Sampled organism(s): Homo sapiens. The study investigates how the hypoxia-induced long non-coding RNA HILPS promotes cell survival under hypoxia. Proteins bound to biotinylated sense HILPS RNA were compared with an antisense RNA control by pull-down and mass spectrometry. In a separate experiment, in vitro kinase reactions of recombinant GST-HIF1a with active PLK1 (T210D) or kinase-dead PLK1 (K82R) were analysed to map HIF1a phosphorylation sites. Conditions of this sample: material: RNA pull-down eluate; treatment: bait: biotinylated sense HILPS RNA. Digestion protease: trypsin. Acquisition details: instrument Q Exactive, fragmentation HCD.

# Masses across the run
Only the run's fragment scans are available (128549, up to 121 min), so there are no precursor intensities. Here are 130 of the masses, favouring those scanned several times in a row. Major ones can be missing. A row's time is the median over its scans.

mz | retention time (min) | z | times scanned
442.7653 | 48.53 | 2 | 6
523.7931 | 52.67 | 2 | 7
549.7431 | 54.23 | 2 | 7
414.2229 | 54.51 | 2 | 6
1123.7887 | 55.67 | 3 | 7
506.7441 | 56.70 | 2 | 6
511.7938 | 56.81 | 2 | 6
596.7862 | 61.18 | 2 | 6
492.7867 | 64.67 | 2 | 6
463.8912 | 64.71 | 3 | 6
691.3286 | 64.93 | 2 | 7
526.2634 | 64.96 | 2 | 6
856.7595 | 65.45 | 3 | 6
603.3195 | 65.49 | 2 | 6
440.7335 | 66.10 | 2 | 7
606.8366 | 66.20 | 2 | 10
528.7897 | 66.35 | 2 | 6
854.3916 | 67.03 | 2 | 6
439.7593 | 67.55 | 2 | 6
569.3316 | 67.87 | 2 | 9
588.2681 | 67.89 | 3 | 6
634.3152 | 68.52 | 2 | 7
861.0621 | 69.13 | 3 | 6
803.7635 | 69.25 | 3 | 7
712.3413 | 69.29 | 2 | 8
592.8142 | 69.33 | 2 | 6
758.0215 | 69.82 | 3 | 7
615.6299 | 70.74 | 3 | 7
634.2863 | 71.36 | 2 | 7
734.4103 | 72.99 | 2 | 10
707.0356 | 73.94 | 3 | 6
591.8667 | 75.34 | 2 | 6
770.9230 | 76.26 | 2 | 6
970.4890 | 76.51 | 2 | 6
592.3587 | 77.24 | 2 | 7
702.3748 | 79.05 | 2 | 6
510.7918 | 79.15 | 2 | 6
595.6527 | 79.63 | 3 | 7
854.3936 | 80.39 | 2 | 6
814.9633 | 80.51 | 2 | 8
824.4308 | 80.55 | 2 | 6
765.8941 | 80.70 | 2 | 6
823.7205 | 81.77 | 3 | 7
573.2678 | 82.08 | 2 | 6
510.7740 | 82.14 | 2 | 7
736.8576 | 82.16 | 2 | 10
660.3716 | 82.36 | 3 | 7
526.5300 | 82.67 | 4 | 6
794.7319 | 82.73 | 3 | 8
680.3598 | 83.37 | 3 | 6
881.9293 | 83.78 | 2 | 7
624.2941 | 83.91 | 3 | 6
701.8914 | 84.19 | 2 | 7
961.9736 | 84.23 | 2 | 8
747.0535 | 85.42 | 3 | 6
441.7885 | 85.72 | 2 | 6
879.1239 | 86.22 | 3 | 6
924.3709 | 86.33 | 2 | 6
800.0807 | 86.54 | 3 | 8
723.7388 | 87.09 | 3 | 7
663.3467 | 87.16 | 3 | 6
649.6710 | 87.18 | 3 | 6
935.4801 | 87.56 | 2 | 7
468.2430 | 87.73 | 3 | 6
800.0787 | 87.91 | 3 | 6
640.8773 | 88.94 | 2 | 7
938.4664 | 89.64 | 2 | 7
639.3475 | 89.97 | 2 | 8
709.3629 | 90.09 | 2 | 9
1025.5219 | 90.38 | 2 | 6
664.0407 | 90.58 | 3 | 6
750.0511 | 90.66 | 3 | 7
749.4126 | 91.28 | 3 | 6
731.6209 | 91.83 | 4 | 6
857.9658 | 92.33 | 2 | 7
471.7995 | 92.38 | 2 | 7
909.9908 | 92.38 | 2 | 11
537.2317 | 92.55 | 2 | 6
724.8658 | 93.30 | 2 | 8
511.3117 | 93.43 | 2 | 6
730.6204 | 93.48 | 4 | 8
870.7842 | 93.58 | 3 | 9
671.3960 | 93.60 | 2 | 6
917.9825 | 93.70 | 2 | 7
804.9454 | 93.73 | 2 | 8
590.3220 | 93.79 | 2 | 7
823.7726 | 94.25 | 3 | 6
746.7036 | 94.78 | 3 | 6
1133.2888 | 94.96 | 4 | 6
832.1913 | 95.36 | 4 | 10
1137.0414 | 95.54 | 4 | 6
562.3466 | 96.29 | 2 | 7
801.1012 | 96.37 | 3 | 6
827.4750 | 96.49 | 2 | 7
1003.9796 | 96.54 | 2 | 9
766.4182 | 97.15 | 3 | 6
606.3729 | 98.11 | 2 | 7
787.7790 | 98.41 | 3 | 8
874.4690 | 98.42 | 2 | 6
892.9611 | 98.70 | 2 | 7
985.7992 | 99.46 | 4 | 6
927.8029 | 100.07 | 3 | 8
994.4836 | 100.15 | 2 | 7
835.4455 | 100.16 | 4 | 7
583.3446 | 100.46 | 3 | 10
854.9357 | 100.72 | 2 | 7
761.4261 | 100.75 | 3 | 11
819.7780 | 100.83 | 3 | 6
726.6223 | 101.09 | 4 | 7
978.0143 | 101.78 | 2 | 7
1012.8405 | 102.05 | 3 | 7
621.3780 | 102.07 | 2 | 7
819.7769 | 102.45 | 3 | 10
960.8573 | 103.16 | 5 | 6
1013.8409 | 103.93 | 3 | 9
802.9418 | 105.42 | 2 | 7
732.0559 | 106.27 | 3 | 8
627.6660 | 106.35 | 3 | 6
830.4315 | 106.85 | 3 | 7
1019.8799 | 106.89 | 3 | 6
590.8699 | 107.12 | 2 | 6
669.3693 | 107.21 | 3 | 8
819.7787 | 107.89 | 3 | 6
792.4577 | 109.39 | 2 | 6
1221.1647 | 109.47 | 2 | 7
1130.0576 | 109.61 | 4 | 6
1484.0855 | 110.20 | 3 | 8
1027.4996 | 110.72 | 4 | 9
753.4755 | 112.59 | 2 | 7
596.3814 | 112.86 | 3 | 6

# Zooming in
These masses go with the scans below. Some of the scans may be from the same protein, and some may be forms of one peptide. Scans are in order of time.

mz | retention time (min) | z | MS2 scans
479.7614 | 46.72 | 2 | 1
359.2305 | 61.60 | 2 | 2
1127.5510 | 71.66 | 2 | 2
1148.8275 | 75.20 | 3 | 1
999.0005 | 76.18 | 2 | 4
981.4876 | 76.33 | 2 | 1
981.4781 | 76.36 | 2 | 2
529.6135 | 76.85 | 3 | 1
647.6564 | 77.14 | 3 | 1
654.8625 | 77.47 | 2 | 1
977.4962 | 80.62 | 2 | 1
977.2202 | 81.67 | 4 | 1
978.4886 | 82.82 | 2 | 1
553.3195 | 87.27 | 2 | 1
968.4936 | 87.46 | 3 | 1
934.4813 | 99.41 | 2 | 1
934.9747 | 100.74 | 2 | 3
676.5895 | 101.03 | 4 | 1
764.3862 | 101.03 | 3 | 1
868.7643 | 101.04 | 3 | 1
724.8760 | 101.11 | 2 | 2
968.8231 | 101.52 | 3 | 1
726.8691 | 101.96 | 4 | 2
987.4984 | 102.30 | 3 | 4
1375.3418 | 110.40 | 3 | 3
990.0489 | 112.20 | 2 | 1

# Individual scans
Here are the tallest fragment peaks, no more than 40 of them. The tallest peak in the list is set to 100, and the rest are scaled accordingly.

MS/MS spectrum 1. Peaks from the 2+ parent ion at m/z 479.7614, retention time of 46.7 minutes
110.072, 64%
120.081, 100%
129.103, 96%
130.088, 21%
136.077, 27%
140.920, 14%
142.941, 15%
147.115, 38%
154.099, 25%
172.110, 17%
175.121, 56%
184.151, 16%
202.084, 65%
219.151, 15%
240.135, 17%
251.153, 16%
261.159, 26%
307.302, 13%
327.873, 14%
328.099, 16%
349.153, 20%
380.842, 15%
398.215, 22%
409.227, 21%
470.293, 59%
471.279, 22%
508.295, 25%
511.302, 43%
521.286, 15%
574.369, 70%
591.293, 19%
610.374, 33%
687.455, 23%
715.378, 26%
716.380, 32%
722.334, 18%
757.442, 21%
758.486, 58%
Likeliest peptide: SNFVLHNK - very strong, 99%
From: Zinc finger protein 460 (ZNF460, Q14592)
Peak assignments:
- 110.072: immonium H
- 120.081: immonium F
- 129.103: y1-H2O
- 130.088: y1-NH3
- 147.115: y1
- 202.084: b2
- 261.159: y2
- 349.153: b3
- 398.215: y3
- 511.302: y4
- 610.374: y5
- 757.442: y6

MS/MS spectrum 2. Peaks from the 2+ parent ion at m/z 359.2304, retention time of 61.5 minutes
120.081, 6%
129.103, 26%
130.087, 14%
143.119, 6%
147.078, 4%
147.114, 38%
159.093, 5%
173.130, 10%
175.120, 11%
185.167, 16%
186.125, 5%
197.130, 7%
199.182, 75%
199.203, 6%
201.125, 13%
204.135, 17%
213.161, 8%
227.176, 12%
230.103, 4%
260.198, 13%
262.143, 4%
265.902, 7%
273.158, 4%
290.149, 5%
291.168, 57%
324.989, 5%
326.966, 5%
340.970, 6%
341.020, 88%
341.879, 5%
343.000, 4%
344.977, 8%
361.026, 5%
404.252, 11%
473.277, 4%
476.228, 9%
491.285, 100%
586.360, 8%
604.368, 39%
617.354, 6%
Likeliest peptide: LLSLSGK - moderate, 70%; alternatively LLSISGK - very weak, 25%
The sequence fits with Ile and with Leu.
From: Isoleucine--tRNA ligase, cytoplasmic (IARS1, P41252) (or a close relative)
Peak assignments for the first candidate:
- 129.103: y1-H2O
- 130.087: y1-NH3
- 147.114: y1
- 173.130: internal LS-CO
- 186.125: y2-H2O
- 199.182: a2
- 201.125: internal LS
- 204.135: y2
- 227.176: b2
- 273.158: y3-H2O
- 291.168: y3
- 404.252: y4
- 473.277: y5-H2O
- 491.285: y5
- 586.360: y6-H2O
- 604.368: y6

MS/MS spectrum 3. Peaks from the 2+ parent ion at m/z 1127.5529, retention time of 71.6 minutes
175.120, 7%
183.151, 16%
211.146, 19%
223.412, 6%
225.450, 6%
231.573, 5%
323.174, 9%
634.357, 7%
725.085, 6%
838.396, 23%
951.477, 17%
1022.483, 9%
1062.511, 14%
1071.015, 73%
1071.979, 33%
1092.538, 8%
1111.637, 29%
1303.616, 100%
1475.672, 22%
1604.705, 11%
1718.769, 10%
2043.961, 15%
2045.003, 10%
Likeliest peptide: LPPQTLEGDPGAEGEEGTTTVR - strong, 90%
From: 7SK snRNA methylphosphate capping enzyme (MEPCE, Q7L2J0)
Peak assignments:
- 175.120: y1
- 183.151: a2
- 211.146: b2
- 323.174: internal PPQ
- 634.357: y6
- 951.477: b9
- 1022.483: y20 2+
- 1062.511: y21-NH3 2+
- 1071.015: y21 2+
- 1303.616: y13
- 1475.672: y15
- 1604.705: y16
- 2043.961: y20

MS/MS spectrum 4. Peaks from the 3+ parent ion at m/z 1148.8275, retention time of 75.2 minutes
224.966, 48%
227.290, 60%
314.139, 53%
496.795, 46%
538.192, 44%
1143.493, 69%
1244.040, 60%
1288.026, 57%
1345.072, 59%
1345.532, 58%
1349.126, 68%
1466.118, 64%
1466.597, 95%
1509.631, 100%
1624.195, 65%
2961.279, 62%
Likeliest peptide: TPDLSNQNSSDQANEEWETASESSDFN(+0.98)ERR - very weak, 20%; alternatively TPDLSNQNSSDQAN(+0.98)EEWETASESSDFNERR - very weak, 20%; alternatively TPDLSNQNSSDQ(+0.98)ANEEWETASESSDFNERR - very weak, 15%
Same sequence; the site is what is uncertain.
From: Protein PRRC2C (PRRC2C, Q9Y520), if the peptide is right
Peak assignments for the first candidate:
- 314.139: b3
- 1143.493: y19 2+
- 1345.072: y23 2+
- 1466.118: y25 2+
- 1509.631: y26 2+

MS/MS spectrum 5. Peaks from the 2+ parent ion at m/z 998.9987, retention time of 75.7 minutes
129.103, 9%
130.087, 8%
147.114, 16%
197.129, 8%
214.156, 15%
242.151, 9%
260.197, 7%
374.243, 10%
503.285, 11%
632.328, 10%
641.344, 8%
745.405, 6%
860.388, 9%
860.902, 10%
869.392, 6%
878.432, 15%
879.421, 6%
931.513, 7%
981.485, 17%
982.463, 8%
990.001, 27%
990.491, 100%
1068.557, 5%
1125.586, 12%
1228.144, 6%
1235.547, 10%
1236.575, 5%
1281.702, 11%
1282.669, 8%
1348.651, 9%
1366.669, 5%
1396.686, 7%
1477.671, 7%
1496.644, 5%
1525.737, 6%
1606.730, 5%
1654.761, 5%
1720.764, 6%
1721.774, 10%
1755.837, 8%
Likeliest peptide: QLTEEDGVH(+57.02)SVIEENIK - moderate, 70%
From: Acetyl-CoA carboxylase 1 (ACACA, Q13085), if the peptide is right
Peak assignments:
- 129.103: y1-H2O
- 130.087: y1-NH3
- 147.114: y1
- 214.156: a2
- 242.151: b2
- 260.197: y2
- 374.243: y3
- 503.285: y4
- 632.328: y5
- 641.344: y11 2+
- 745.405: y6
- 860.388: b15-H2O 2+
- 860.902: b15-NH3 2+
- 869.392: b15 2+
- 878.432: y15 2+
- 931.513: y8
- 990.001: parent-H2O 2+
- 990.491: parent-NH3 2+
- 1125.586: y9
- 1235.547: b11-NH3
- 1281.702: y11
- 1348.651: b12-NH3
- 1396.686: y12
- 1477.671: b13-NH3
- 1525.737: y13
- 1606.730: b14-NH3
- 1654.761: y14
- 1720.764: b15-NH3
- 1721.774: b15-NH3 iso1
- 1755.837: y15

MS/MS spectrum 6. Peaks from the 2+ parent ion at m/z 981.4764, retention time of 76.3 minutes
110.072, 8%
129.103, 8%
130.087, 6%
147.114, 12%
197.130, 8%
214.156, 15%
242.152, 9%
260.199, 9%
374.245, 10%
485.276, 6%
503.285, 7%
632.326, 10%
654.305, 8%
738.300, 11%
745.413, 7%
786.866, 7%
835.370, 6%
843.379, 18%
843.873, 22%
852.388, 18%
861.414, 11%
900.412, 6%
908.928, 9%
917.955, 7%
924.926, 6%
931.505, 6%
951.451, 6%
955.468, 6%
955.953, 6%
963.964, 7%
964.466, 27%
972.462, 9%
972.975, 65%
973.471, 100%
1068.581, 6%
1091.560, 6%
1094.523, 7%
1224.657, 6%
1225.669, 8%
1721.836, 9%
Likeliest peptide: QLTEEDGVHSVIEENIK with a sodium ion in place of a proton (+21.982 Da); the site is not settled - strong, 90%
From: Acetyl-CoA carboxylase 1 (ACACA, Q13085)
Peak assignments:
- 110.072: immonium H
- 129.103: y1-H2O
- 130.087: y1-NH3
- 147.114: y1
- 214.156: a2
- 242.152: b2
- 260.199: y2
- 374.245: y3
- 485.276: y4-H2O
- 503.285: y4
- 632.326: y5
- 738.300: b6
- 745.413: y6
- 843.379: b15-NH3 2+
- 852.388: y15-NH3 2+
- 908.928: y16-NH3 2+
- 931.505: y8
- 972.462: parent-H2O 2+
- 972.975: parent-NH3 2+
- 973.471: parent-NH3 2+ iso1
- 1068.581: y9
- 1224.657: y11
- 1225.669: y11 iso1

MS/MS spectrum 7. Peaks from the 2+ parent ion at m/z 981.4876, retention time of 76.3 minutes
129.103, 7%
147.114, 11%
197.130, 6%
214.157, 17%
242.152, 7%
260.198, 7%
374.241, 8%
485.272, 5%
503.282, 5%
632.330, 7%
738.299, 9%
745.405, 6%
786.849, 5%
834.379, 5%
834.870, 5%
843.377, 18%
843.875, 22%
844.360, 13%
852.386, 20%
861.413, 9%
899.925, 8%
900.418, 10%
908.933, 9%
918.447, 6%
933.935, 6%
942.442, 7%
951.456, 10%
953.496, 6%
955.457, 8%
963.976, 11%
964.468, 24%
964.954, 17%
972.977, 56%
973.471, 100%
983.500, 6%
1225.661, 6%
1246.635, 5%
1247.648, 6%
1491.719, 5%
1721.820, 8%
The same precursor as scan 6 and at about the same time. A modification may sit on another residue here, which would move the fragments between the two sites. The peaks in common include scan 6's b2, b6, y1, y2, y3, y4, y5 and y6.
Likeliest peptide: QLTEEDGVHSVIEENIK + a sodium ion in place of a proton (+21.982 Da) (site open) - strong, 90%
From: Acetyl-CoA carboxylase 1 (ACACA, Q13085)
Peak assignments:
- 129.103: y1-H2O
- 147.114: y1
- 214.157: a2
- 242.152: b2
- 260.198: y2
- 374.241: y3
- 485.272: y4-H2O
- 503.282: y4
- 632.330: y5
- 738.299: b6
- 745.405: y6
- 843.377: b15-NH3 2+
- 843.875: b15-NH3 2+ iso1
- 852.386: y15-NH3 2+
- 899.925: b16-NH3 2+
- 908.933: y16-NH3 2+
- 972.977: parent-NH3 2+
- 973.471: parent-NH3 2+ iso1

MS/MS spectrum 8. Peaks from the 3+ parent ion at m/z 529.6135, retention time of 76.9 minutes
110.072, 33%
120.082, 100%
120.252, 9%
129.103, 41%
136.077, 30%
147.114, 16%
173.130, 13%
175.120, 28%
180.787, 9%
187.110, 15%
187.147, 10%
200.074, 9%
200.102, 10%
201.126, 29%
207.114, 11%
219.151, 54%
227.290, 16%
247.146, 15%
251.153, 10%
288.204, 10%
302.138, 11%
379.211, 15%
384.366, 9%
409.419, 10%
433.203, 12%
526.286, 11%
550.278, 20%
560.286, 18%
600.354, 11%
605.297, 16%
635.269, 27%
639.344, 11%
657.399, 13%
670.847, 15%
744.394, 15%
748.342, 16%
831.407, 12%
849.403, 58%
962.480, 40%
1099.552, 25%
Likeliest peptide: VFIQHITLSDEER - very strong, 99%
From: Helicase-like transcription factor (HLTF, Q14527)
Peak assignments:
- 110.072: immonium H
- 120.082: immonium F
- 173.130: internal LS-CO
- 175.120: y1
- 201.126: internal LS
- 219.151: a2
- 247.146: b2
- 251.153: internal HI
- 379.211: internal IQH
- 433.203: y3
- 550.278: y9 2+
- 605.297: y10-H2O 2+
- 635.269: y5
- 670.847: y11 2+
- 744.394: y12 2+
- 748.342: y6
- 849.403: y7
- 962.480: y8
- 1099.552: y9

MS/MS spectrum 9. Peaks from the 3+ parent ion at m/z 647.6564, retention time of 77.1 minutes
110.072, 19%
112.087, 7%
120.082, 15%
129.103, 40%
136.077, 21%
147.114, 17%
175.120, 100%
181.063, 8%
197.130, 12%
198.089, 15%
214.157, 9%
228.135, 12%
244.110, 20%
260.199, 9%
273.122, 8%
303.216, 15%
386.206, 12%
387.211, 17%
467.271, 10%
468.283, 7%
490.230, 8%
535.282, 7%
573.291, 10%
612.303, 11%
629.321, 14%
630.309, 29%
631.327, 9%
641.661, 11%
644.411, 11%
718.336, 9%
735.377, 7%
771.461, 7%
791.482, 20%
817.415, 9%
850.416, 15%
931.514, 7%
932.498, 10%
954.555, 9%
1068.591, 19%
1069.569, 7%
Likeliest peptide: QLTEEDGVHSVIEEN(+0.98)IK - moderate, 80%
From: Acetyl-CoA carboxylase 1 (ACACA, Q13085), if the peptide is right
Peak assignments:
- 110.072: immonium H
- 129.103: y1-H2O
- 147.114: y1
- 214.157: a2
- 260.199: y2
- 535.282: y9 2+
- 641.661: parent-H2O 3+
- 850.416: y15 2+
- 932.498: y8
- 1069.569: y9

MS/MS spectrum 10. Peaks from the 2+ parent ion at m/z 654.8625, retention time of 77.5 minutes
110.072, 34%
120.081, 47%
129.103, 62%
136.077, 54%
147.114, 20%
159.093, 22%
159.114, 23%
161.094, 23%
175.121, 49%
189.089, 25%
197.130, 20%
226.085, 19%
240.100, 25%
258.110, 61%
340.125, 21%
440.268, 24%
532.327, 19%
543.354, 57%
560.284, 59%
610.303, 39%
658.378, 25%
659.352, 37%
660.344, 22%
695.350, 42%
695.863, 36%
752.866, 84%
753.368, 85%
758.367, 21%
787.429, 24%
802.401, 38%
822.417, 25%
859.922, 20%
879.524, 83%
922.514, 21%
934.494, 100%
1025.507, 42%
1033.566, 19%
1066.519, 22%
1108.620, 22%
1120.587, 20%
Likeliest peptide: AEGTAPLHIFPR - strong, 90%
From: ATP-dependent DNA helicase Q4 (RECQL4, O94761)
Peak assignments:
- 110.072: immonium H
- 120.081: immonium F
- 175.121: y1
- 240.100: b3-H2O
- 258.110: b3
- 440.268: y7 2+
- 532.327: y4
- 879.524: y7
- 1108.620: y10

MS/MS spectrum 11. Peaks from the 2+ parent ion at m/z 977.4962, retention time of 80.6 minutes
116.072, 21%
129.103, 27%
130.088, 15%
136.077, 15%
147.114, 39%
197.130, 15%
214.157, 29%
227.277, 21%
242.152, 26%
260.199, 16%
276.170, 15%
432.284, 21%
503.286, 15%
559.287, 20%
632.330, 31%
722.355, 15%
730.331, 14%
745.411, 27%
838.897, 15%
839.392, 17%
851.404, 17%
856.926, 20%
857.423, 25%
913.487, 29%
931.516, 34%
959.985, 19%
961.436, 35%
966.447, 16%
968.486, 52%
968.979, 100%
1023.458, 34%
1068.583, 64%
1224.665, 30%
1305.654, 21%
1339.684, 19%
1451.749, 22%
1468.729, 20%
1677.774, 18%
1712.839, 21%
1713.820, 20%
Compared with scan 6, the neutral mass is about 7.96 Da lighter. Shared peaks include scan 6's y1, y2, y4, y5, y6, y8, y9 and y11. Shifted by that mass: scan 6's b6 to 730.331.
Likeliest peptide: QLTE(+14.02)EDGVHSVIEENIK - moderate, 80%; alternatively QLTEE(+14.02)DGVHSVIEENIK - very weak, 10%
Same sequence; the site is what is uncertain.
From: Acetyl-CoA carboxylase 1 (ACACA, Q13085)
Peak assignments for the first candidate:
- 129.103: y1-H2O
- 130.088: y1-NH3
- 147.114: y1
- 214.157: a2
- 242.152: b2
- 260.199: y2
- 503.286: y4
- 632.330: y5
- 730.331: b6
- 745.411: y6
- 838.897: b15-H2O 2+
- 839.392: b15-NH3 2+
- 856.926: y15 2+
- 857.423: y15 2+ iso1
- 931.516: y8
- 968.486: parent-H2O 2+
- 968.979: parent-NH3 2+
- 1068.583: y9
- 1224.665: y11
- 1305.654: b12-NH3
- 1339.684: y12
- 1468.729: y13
- 1677.774: b15-NH3
- 1712.839: y15

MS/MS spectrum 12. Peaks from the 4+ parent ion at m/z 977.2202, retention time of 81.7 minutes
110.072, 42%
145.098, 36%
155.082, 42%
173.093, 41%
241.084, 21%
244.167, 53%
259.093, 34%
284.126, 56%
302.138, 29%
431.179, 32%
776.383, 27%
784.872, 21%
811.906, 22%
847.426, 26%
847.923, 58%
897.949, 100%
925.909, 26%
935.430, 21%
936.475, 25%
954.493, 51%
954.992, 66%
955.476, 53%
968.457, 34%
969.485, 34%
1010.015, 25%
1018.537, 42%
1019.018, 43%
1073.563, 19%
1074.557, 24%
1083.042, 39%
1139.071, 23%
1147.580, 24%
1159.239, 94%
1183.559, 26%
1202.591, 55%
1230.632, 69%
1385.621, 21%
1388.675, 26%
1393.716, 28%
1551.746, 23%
Likeliest peptide: ATEEPEDVRSEAALDQEQITAAYSVEHNQLEAHPK - strong, 90%
From: Protein PRRC2C (PRRC2C, Q9Y520)
Peak assignments:
- 110.072: immonium H
- 145.098: a2
- 155.082: b2-H2O
- 173.093: b2
- 241.084: internal EE-H2O
- 244.167: y2
- 259.093: internal EE
- 284.126: b3-H2O
- 302.138: b3
- 431.179: b4
- 776.383: y13 2+
- 811.906: y14 2+
- 847.426: y15 2+
- 897.949: y16 2+
- 954.493: y17 2+
- 954.992: y17 2+ iso1
- 1010.015: y18-NH3 2+
- 1018.537: y18 2+
- 1073.563: y9
- 1083.042: y19 2+
- 1159.239: y31 3+
- 1202.591: y10
- 1385.621: b13
- 1388.675: y12
- 1551.746: y13

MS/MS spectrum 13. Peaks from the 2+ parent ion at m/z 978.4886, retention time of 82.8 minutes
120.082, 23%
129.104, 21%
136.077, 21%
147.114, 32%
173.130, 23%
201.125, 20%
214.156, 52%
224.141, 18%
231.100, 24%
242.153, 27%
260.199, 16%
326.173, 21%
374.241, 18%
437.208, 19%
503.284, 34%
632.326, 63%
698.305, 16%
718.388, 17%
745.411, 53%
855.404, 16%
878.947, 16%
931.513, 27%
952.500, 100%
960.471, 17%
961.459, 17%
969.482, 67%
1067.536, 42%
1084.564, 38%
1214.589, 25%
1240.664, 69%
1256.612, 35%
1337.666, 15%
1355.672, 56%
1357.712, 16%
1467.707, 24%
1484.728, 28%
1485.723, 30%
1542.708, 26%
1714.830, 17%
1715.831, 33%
Relative to scan 6, the neutral mass is about 5.98 Da lighter. Recurring here: scan 6's b2, y1, y2, y3, y4, y5, y6 and y8.
Likeliest peptide: QLTEEDGVH(+15.99)SVIEENIK - strong, 90%
From: Acetyl-CoA carboxylase 1 (ACACA, Q13085)
Peak assignments:
- 129.104: y1-H2O
- 147.114: y1
- 214.156: a2
- 224.141: b2-H2O
- 231.100: internal TE
- 242.153: b2
- 260.199: y2
- 326.173: b3-NH3
- 374.241: y3
- 503.284: y4
- 632.326: y5
- 698.305: b6-H2O
- 745.411: y6
- 931.513: y8
- 969.482: parent-H2O 2+
- 1067.536: y9-NH3
- 1084.564: y9
- 1240.664: y11
- 1337.666: y12-H2O
- 1355.672: y12
- 1467.707: y13-NH3
- 1484.728: y13
- 1485.723: y13 iso1
- 1714.830: y15
- 1715.831: y15 iso1

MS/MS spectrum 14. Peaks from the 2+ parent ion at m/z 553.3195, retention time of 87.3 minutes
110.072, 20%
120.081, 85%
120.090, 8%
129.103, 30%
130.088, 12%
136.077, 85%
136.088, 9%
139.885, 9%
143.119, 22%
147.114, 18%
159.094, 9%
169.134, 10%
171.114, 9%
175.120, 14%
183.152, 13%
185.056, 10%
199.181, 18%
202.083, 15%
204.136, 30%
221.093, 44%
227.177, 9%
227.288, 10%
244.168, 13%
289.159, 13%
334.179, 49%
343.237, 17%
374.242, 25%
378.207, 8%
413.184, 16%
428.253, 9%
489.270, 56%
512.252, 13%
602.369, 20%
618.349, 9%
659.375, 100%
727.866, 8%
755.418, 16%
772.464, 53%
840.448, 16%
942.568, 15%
Likeliest peptide: YGLIGLN(+0.98)GIGK - very strong, 99%
From: ATP-binding cassette sub-family F member 2 (ABCF2, Q9UG63)
Peak assignments:
- 129.103: y1-H2O
- 130.088: y1-NH3
- 136.077: immonium Y
- 143.119: internal GL-CO
- 147.114: y1
- 171.114: internal GL
- 199.181: internal LI-CO
- 204.136: y2
- 221.093: b2
- 227.177: internal LI
- 334.179: b3
- 374.242: y4
- 489.270: y5
- 659.375: y7
- 772.464: y8
- 942.568: y10

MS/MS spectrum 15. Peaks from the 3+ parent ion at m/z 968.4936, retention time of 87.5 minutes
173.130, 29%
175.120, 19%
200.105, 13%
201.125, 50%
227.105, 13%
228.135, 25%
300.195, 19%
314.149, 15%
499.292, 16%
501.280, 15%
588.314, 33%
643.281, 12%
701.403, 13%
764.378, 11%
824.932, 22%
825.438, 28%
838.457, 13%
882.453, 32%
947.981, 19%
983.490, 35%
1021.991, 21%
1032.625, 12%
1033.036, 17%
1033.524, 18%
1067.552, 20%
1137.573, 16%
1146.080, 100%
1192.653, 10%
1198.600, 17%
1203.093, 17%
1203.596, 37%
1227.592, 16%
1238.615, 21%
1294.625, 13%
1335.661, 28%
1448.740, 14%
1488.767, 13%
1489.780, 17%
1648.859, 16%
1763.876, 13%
Likeliest peptide: SLVQANPEVAMDSIIHMTQHISPTQR - very strong, 99%
From: Acetyl-CoA carboxylase 1 (ACACA, Q13085)
Peak assignments:
- 173.130: a2
- 175.120: y1
- 200.105: internal QA
- 201.125: b2
- 227.105: internal PE
- 228.135: internal VQ
- 300.195: b3
- 314.149: internal QAN
- 499.292: b5
- 501.280: y4
- 588.314: y5
- 643.281: internal PEVAMD
- 701.403: y6
- 824.932: y14 2+
- 825.438: y14 2+ iso1
- 838.457: y7
- 882.453: y15 2+
- 947.981: y16 2+
- 983.490: y17 2+
- 1033.036: y18 2+
- 1033.524: b19 2+
- 1067.552: y9
- 1137.573: y20-NH3 2+
- 1146.080: y20 2+
- 1198.600: y10
- 1203.093: y21 2+
- 1203.596: y21 2+ iso1
- 1238.615: y22 2+
- 1335.661: y11
- 1448.740: y12
- 1648.859: y14
- 1763.876: y15

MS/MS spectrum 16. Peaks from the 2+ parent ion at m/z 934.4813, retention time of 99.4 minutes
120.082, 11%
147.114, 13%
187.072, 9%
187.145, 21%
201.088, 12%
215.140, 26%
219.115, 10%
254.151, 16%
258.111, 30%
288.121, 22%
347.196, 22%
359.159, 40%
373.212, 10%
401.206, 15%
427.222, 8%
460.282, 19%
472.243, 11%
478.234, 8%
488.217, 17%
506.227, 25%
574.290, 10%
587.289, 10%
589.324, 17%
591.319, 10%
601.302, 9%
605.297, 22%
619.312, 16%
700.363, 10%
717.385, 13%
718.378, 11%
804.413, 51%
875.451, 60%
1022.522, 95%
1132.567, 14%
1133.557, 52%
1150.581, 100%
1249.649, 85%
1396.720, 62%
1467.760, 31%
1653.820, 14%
Likeliest peptide: ITGEAFVQFASQELAEK - very strong, 99%
From: Heterogeneous nuclear ribonucleoprotein F (HNRNPF, P52597)
Peak assignments:
- 120.082: immonium F
- 147.114: y1
- 187.072: internal GE
- 187.145: a2
- 201.088: internal EA
- 215.140: b2
- 219.115: internal AF
- 254.151: b3-H2O
- 258.111: internal QE
- 288.121: internal TGE
- 347.196: y3
- 359.159: internal TGEA
- 373.212: a4
- 401.206: b4
- 460.282: y4
- 472.243: b5
- 589.324: y5
- 591.319: a6
- 601.302: b6-H2O
- 619.312: b6
- 717.385: y6
- 718.378: b7
- 804.413: y7
- 875.451: y8
- 1022.522: y9
- 1132.567: y10-H2O
- 1150.581: y10
- 1249.649: y11
- 1396.720: y12
- 1467.760: y13
- 1653.820: y15

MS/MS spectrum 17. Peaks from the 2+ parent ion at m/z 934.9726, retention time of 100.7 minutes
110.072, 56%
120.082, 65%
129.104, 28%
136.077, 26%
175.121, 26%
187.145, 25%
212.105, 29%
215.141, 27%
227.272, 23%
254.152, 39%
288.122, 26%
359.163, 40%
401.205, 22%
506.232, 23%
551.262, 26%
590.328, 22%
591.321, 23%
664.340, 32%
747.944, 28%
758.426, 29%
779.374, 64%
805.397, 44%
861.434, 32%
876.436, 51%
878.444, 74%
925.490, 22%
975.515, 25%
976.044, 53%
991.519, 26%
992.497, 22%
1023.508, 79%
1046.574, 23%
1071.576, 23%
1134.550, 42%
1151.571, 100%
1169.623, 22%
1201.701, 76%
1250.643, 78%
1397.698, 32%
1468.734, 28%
Compared with scan 16, this peptide measures about 0.98 Da heavier. Shared peaks include that scan's b2 and b4. Moved by the same mass: that scan's y7 to 805.397, y8 to 876.436, y9 to 1023.508, y11 to 1250.643, y12 to 1397.698.
Likeliest peptide: ITGEAFVQFASQ(+0.98)ELAEK - strong, 90%
From: Heterogeneous nuclear ribonucleoprotein F (HNRNPF, P52597)
Peak assignments:
- 120.082: immonium F
- 129.104: y1-H2O
- 187.145: a2
- 215.141: b2
- 254.152: b3-H2O
- 288.122: internal TGE
- 401.205: b4
- 805.397: y7
- 876.436: y8
- 1023.508: y9
- 1134.550: b11-NH3
- 1151.571: b11
- 1250.643: y11
- 1397.698: y12
- 1468.734: y13

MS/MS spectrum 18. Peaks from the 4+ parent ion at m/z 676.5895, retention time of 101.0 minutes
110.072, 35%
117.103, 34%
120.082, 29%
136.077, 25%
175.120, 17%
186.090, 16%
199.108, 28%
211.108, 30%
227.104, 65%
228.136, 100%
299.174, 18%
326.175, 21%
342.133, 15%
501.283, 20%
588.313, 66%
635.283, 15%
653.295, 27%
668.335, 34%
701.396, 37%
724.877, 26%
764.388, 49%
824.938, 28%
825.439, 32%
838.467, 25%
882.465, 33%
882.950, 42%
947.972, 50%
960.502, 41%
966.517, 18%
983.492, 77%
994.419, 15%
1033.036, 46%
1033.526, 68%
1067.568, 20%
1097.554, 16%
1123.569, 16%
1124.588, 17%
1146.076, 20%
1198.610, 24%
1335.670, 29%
Compared with scan 15, the neutral mass is about 200.13 Da lighter. Recurring here: that scan's y9, y10, y11, y14 2+, y16 2+, y17 2+, y18 2+ and y20 2+.
Likeliest peptide: VQANPEVAMDSIIHMTQHISPTQR - very strong, 99%
From: Acetyl-CoA carboxylase 1 (ACACA, Q13085)
Peak assignments:
- 110.072: immonium H
- 175.120: y1
- 186.090: internal AN
- 199.108: internal PT
- 211.108: b2-NH3
- 227.104: internal PE
- 228.136: b2
- 299.174: b3
- 326.175: internal PEV
- 501.283: y4
- 588.313: y5
- 668.335: y11 2+
- 701.396: y6
- 724.877: y12 2+
- 764.388: y20 3+
- 824.938: y14 2+
- 825.439: y14 2+ iso1
- 838.467: y7
- 947.972: y16 2+
- 966.517: y8
- 983.492: y17 2+
- 1033.036: y18 2+
- 1067.568: y9
- 1097.554: y19 2+
- 1146.076: y20 2+
- 1198.610: y10
- 1335.670: y11

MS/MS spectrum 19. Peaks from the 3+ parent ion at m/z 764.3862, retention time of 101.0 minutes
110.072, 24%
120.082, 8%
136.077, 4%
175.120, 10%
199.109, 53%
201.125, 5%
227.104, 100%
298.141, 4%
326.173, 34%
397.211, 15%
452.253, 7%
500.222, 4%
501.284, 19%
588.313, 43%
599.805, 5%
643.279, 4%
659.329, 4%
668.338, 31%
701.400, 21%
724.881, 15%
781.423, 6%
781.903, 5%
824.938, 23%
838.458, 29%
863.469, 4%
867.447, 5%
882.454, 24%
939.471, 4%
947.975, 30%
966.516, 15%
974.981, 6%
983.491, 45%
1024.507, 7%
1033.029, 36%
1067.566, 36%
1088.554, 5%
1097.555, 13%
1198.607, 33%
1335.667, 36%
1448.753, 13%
Compared with scan 18, the neutral mass is about 412.19 Da lighter. Recurring here: scan 18's y11, y11 2+, y12 2+, y14 2+, y16 2+, y17 2+, y18 2+ and y19 2+.
Likeliest peptide: PEVAMDSIIHMTQHISPTQR - very strong, 99%
From: Acetyl-CoA carboxylase 1 (ACACA, Q13085)
Peak assignments:
- 110.072: immonium H
- 175.120: y1
- 199.109: a2
- 201.125: internal SI
- 227.104: b2
- 326.173: b3
- 397.211: b4
- 501.284: y4
- 588.313: y5
- 599.805: y10 2+
- 643.279: b6
- 659.329: y11-H2O 2+
- 668.338: y11 2+
- 701.400: y6
- 724.881: y12 2+
- 781.423: y13 2+
- 824.938: y14 2+
- 838.458: y7
- 882.454: y15 2+
- 947.975: y16 2+
- 966.516: y8
- 974.981: y17-NH3 2+
- 983.491: y17 2+
- 1024.507: y18-NH3 2+
- 1033.029: y18 2+
- 1067.566: y9
- 1097.555: y19 2+
- 1198.607: y10
- 1335.667: y11
- 1448.753: y12

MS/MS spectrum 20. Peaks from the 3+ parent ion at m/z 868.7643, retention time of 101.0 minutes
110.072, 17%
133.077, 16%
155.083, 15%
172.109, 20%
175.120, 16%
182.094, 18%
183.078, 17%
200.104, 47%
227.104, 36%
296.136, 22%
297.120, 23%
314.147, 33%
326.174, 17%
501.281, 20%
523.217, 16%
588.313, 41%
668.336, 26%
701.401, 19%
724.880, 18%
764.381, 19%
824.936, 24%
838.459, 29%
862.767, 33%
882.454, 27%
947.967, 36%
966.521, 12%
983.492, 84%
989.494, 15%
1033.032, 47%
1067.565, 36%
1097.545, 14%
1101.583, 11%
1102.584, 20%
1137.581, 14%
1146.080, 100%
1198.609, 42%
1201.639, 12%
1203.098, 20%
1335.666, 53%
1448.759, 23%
Relative to scan 18, the neutral mass is about 99.06 Da lighter. Shared peaks include scan 18's y12 2+, y14 2+, y16 2+, y17 2+, y18 2+, y19 2+, y20 2+ and y20 3+.
Likeliest peptide: QANPEVAMDSIIHMTQHISPTQR - very strong, 99%
From: Acetyl-CoA carboxylase 1 (ACACA, Q13085)
Peak assignments:
- 110.072: immonium H
- 172.109: a2
- 175.120: y1
- 182.094: b2-H2O
- 183.078: b2-NH3
- 200.104: b2
- 227.104: internal PE
- 296.136: b3-H2O
- 297.120: b3-NH3
- 314.147: b3
- 326.174: internal PEV
- 501.281: y4
- 523.217: b5-NH3
- 588.313: y5
- 668.336: y11 2+
- 701.401: y6
- 724.880: y12 2+
- 764.381: y20 3+
- 824.936: y14 2+
- 838.459: y7
- 862.767: parent-H2O 3+
- 882.454: y15 2+
- 947.967: y16 2+
- 966.521: y8
- 983.492: y17 2+
- 1033.032: y18 2+
- 1067.565: y9
- 1097.545: y19 2+
- 1146.080: y20 2+
- 1198.609: y10
- 1203.098: y21 2+
- 1335.666: y11
- 1448.759: y12

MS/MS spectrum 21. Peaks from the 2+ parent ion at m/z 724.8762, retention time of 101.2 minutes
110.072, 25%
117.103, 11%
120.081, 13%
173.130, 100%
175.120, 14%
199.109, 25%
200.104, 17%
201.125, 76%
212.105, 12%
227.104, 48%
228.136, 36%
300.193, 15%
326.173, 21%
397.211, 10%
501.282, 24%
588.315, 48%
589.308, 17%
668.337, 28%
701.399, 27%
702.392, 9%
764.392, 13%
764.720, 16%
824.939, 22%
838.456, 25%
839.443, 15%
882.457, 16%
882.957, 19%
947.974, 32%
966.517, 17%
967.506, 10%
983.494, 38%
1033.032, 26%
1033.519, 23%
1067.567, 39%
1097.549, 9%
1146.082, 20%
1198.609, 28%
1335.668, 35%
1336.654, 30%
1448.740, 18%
Compared with scan 19, the neutral mass is about 842.40 Da lighter. Shared peaks include scan 19's y5, y6, y7, y8, y9, y10, y11 and y11 2+.
Likeliest peptide: IHMTQHISPTQR - very strong, 99%
From: Acetyl-CoA carboxylase 1 (ACACA, Q13085)
Peak assignments:
- 110.072: immonium H
- 175.120: y1
- 501.282: y4
- 588.315: y5
- 668.337: y11 2+
- 701.399: y6
- 838.456: y7
- 966.517: y8
- 1067.567: y9
- 1198.609: y10
- 1335.668: y11

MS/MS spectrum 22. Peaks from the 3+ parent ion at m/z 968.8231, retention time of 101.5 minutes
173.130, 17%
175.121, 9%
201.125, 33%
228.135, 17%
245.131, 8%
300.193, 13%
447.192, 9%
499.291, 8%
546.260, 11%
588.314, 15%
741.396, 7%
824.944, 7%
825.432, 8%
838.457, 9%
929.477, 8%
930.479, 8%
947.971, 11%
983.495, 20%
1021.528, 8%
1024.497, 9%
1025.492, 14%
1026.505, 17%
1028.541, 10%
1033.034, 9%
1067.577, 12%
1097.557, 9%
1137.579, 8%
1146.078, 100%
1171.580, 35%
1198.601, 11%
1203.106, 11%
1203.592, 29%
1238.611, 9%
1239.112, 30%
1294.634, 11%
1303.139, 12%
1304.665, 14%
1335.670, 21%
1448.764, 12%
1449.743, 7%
Compared with scan 15, the neutral mass is about 0.99 Da heavier. Shared peaks include scan 15's y10, y11, y12, y14 2+, y16 2+, y17 2+, y18 2+ and y20 2+. Moved by the same mass, divided by the ion's charge: that scan's y21 2+ to 1203.592, y22 2+ to 1239.112.
Likeliest peptide: SLVQAN(+0.98)PEVAMDSIIHMTQHISPTQR - very strong, 98%
From: Acetyl-CoA carboxylase 1 (ACACA, Q13085)
Peak assignments:
- 173.130: a2
- 175.121: y1
- 201.125: b2
- 228.135: internal VQ
- 300.193: b3
- 447.192: internal MDSI
- 499.291: b5
- 588.314: y5
- 824.944: y14 2+
- 838.457: y7
- 947.971: y16 2+
- 983.495: y17 2+
- 1025.492: b19-NH3 2+
- 1033.034: y18 2+
- 1067.577: y9
- 1097.557: y19 2+
- 1137.579: y20-NH3 2+
- 1146.078: y20 2+
- 1198.601: y10
- 1203.592: y21 2+
- 1239.112: y22 2+
- 1294.634: y23-NH3 2+
- 1303.139: y23 2+
- 1335.670: y11
- 1448.764: y12

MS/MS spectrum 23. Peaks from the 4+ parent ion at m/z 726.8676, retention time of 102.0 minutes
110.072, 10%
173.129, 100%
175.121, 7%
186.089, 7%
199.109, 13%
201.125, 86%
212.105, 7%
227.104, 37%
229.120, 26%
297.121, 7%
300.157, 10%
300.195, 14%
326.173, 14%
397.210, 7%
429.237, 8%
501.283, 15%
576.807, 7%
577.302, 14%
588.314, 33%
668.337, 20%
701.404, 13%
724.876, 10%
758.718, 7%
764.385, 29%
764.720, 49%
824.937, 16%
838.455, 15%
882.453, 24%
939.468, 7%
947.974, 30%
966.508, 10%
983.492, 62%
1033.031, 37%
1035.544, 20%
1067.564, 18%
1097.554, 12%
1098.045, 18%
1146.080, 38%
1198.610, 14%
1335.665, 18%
Same neutral mass as scan 22, at another charge and at about the same time. A modification may sit on another residue here, which would move the fragments between the two sites. Recurring here: that scan's y10, y11, y14 2+, y16 2+, y17 2+, y18 2+, y19 2+ and y20 2+.
Likeliest peptide: SLVQ(+0.98)ANPEVAMDSIIHMTQHISPTQR - moderate, 80%; alternatively SLVQAN(+0.98)PEVAMDSIIHMTQHISPTQR - very weak, 10%; alternatively SLVQANPEVAMDSIIHMTQHISPTQR with an M+1 precursor - very weak, 10%
From: Acetyl-CoA carboxylase 1 (ACACA, Q13085)
Peak assignments for the first candidate:
- 110.072: immonium H
- 173.129: a2
- 175.121: y1
- 186.089: internal AN
- 199.109: internal PT
- 201.125: b2
- 212.105: internal NP
- 227.104: internal PE
- 229.120: internal VQ(+0.98)
- 300.157: internal VQ(+0.98)A
- 300.195: b3
- 326.173: internal PEV
- 397.210: internal PEVA
- 429.237: b4
- 501.283: y4
- 588.314: y5
- 668.337: y11 2+
- 701.404: y6
- 724.876: y12 2+
- 764.385: y20 3+
- 764.720: y20 3+ iso1
- 824.937: y14 2+
- 838.455: y7
- 882.453: y15 2+
- 947.974: y16 2+
- 966.508: y8
- 983.492: y17 2+
- 1033.031: y18 2+
- 1067.564: y9
- 1097.554: y19 2+
- 1146.080: y20 2+
- 1198.610: y10
- 1335.665: y11

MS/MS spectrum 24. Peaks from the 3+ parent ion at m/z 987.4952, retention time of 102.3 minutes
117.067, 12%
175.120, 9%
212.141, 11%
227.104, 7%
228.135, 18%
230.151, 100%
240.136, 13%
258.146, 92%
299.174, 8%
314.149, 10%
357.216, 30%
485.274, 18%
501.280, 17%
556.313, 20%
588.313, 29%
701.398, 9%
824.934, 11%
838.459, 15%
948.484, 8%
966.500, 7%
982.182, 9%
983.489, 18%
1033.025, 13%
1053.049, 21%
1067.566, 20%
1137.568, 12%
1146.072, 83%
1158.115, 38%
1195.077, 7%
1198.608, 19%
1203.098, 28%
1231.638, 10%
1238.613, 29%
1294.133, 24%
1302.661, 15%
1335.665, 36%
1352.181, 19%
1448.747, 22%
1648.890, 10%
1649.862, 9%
Compared with scan 15, this peptide measures about 57.00 Da heavier. Recurring here: that scan's y11, y12, y14 2+, y17 2+, y18 2+, y20 2+, y21 2+ and y22 2+.
Likeliest peptide: (+57.02)-SLVQANPEVAMDSIIHMTQHISPTQR - moderate, 75%
From: Acetyl-CoA carboxylase 1 (ACACA, Q13085), if the peptide is right
Peak assignments:
- 117.067: a1
- 175.120: y1
- 227.104: internal PE
- 228.135: internal VQ
- 230.151: a2
- 240.136: b2-H2O
- 258.146: b2
- 299.174: internal VQA
- 314.149: internal QAN
- 357.216: b3
- 485.274: b4
- 501.280: y4
- 556.313: b5
- 588.313: y5
- 701.398: y6
- 824.934: y14 2+
- 838.459: y7
- 983.489: y17 2+
- 1033.025: y18 2+
- 1067.566: y9
- 1137.568: y20-NH3 2+
- 1146.072: y20 2+
- 1198.608: y10
- 1203.098: y21 2+
- 1238.613: y22 2+
- 1294.133: y23-NH3 2+
- 1335.665: y11
- 1352.181: y24 2+
- 1448.747: y12

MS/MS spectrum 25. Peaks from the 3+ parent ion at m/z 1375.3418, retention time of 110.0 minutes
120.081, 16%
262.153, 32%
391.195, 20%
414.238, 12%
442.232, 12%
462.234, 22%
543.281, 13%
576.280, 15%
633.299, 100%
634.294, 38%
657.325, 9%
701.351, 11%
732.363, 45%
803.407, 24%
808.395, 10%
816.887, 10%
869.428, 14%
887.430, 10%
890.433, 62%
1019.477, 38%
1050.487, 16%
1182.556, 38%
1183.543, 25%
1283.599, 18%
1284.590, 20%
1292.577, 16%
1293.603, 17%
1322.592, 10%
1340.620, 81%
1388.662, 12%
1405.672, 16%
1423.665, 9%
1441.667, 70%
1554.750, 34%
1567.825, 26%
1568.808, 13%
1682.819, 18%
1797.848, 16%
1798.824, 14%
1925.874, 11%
Likeliest peptide: QVYGLNFGSKEDANVFASAMMHALEVLN(+0.98)SQETGPTLPR with an M+1 precursor - very weak, 10%; alternatively LLWERVEKLVPRPGSGSSSGSSNSGSQPGSHPGSQSGSGER with an M+2 precursor - very weak, 5%; alternatively QVYGLNFGSKEDANVFASAMMHALEVLNSQ(+0.98)ETGPTLPR with an M+1 precursor - very weak, 5%; alternatively QVYGLNFGSKEDANVFASAMMHALEVLNSQETGPTLPR with an M+2 precursor - very weak, 5%
From: Protein enabled homolog (ENAH, Q8N8S7), if the peptide is right
Peak assignments for the first candidate:
- 120.081: immonium F
- 391.195: b3
- 543.281: y10 2+
- 657.325: b6-H2O
- 1182.556: y11-H2O
- 1183.543: y11-NH3
- 1405.672: b26 2+
- 1441.667: y27-H2O 2+
- 1554.750: b29-NH3 2+

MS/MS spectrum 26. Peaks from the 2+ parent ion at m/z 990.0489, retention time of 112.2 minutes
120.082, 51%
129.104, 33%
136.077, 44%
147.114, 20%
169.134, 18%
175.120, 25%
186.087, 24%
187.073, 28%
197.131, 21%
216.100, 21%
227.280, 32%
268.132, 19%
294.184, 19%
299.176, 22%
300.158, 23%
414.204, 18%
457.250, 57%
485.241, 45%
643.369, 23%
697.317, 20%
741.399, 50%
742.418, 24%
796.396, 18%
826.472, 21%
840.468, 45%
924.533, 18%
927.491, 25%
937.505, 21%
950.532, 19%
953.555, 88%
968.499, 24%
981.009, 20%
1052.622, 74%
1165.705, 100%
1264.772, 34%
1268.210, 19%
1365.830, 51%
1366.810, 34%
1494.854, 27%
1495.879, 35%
Likeliest peptide: DAINAETVLVLVNAVYFK - very strong, 99%
From: Serpin B12 (SERPINB12, Q96P63)
Peak assignments:
- 120.082: immonium F
- 129.104: y1-H2O
- 136.077: immonium Y
- 147.114: y1
- 186.087: internal NA
- 187.073: b2
- 294.184: y2
- 299.176: internal AIN
- 300.158: b3
- 414.204: b4
- 457.250: y3
- 485.241: b5
- 697.317: b7-H2O
- 741.399: y6
- 796.396: b8-H2O
- 840.468: y7
- 927.491: b9
- 953.555: y8
- 1052.622: y9
- 1165.705: y10
- 1264.772: y11
- 1365.830: y12
- 1494.854: y13

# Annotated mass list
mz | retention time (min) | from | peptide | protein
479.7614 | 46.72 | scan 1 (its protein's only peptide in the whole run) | SNFVLHNK | ZNF460 (rests on one peptide)
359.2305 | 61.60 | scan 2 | LLSLSGK (I or L uncertain) | IARS1 (or a close relative)
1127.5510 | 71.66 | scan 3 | LPPQTLEGDPGAEGEEGTTTVR | MEPCE
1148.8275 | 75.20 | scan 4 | TPDLSNQNSSDQANEEWETASESSDFN(+0.98)ERR (only a guess) | PRRC2C, if the peptide is right
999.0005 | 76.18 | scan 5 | QLTEEDGVH(+57.02)SVIEENIK (uncertain) | ACACA, if the peptide is right
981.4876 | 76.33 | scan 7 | QLTEEDGVHSVIEENIK with a sodium ion in place of a proton (+21.982 Da); the site is not settled | ACACA
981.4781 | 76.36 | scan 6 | QLTEEDGVHSVIEENIK with a sodium ion in place of a proton (+21.982 Da) (unlocalised) | ACACA
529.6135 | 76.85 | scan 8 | VFIQHITLSDEER | HLTF
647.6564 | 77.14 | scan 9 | QLTEEDGVHSVIEEN(+0.98)IK (uncertain) | ACACA, if the peptide is right
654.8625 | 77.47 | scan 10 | AEGTAPLHIFPR | RECQL4
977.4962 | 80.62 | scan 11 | QLTE(+14.02)EDGVHSVIEENIK (site uncertain) | ACACA
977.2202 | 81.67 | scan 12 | ATEEPEDVRSEAALDQEQITAAYSVEHNQLEAHPK | PRRC2C
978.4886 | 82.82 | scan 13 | QLTEEDGVH(+15.99)SVIEENIK | ACACA
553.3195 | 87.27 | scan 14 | YGLIGLN(+0.98)GIGK | ABCF2
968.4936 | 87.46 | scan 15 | SLVQANPEVAMDSIIHMTQHISPTQR | ACACA
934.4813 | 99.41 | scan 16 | ITGEAFVQFASQELAEK | HNRNPF
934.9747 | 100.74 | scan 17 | ITGEAFVQFASQ(+0.98)ELAEK | HNRNPF
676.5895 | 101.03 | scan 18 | VQANPEVAMDSIIHMTQHISPTQR | ACACA
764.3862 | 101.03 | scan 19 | PEVAMDSIIHMTQHISPTQR | ACACA
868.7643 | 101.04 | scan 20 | QANPEVAMDSIIHMTQHISPTQR | ACACA
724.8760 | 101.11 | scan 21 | IHMTQHISPTQR | ACACA
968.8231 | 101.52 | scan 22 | SLVQAN(+0.98)PEVAMDSIIHMTQHISPTQR | ACACA
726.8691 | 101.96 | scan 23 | SLVQ(+0.98)ANPEVAMDSIIHMTQHISPTQR (modification uncertain) | ACACA
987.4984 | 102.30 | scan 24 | (+57.02)-SLVQANPEVAMDSIIHMTQHISPTQR (uncertain) | ACACA, if the peptide is right
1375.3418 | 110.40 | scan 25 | QVYGLNFGSKEDANVFASAMMHALEVLN(+0.98)SQETGPTLPR with an M+1 precursor (only a guess) | ENAH, if the peptide is right
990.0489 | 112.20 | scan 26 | DAINAETVLVLVNAVYFK | SERPINB12

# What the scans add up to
- Scans 6, 7, 11, 13, 15, 18, 19, 20, 21, 22 and 23: 6 peptides of Acetyl-CoA carboxylase 1 (ACACA, Q13085). These scans cover residues 2277-2293 and 2306-2331 of its 2346 residues. Scans 5, 9 and 24 may belong here too.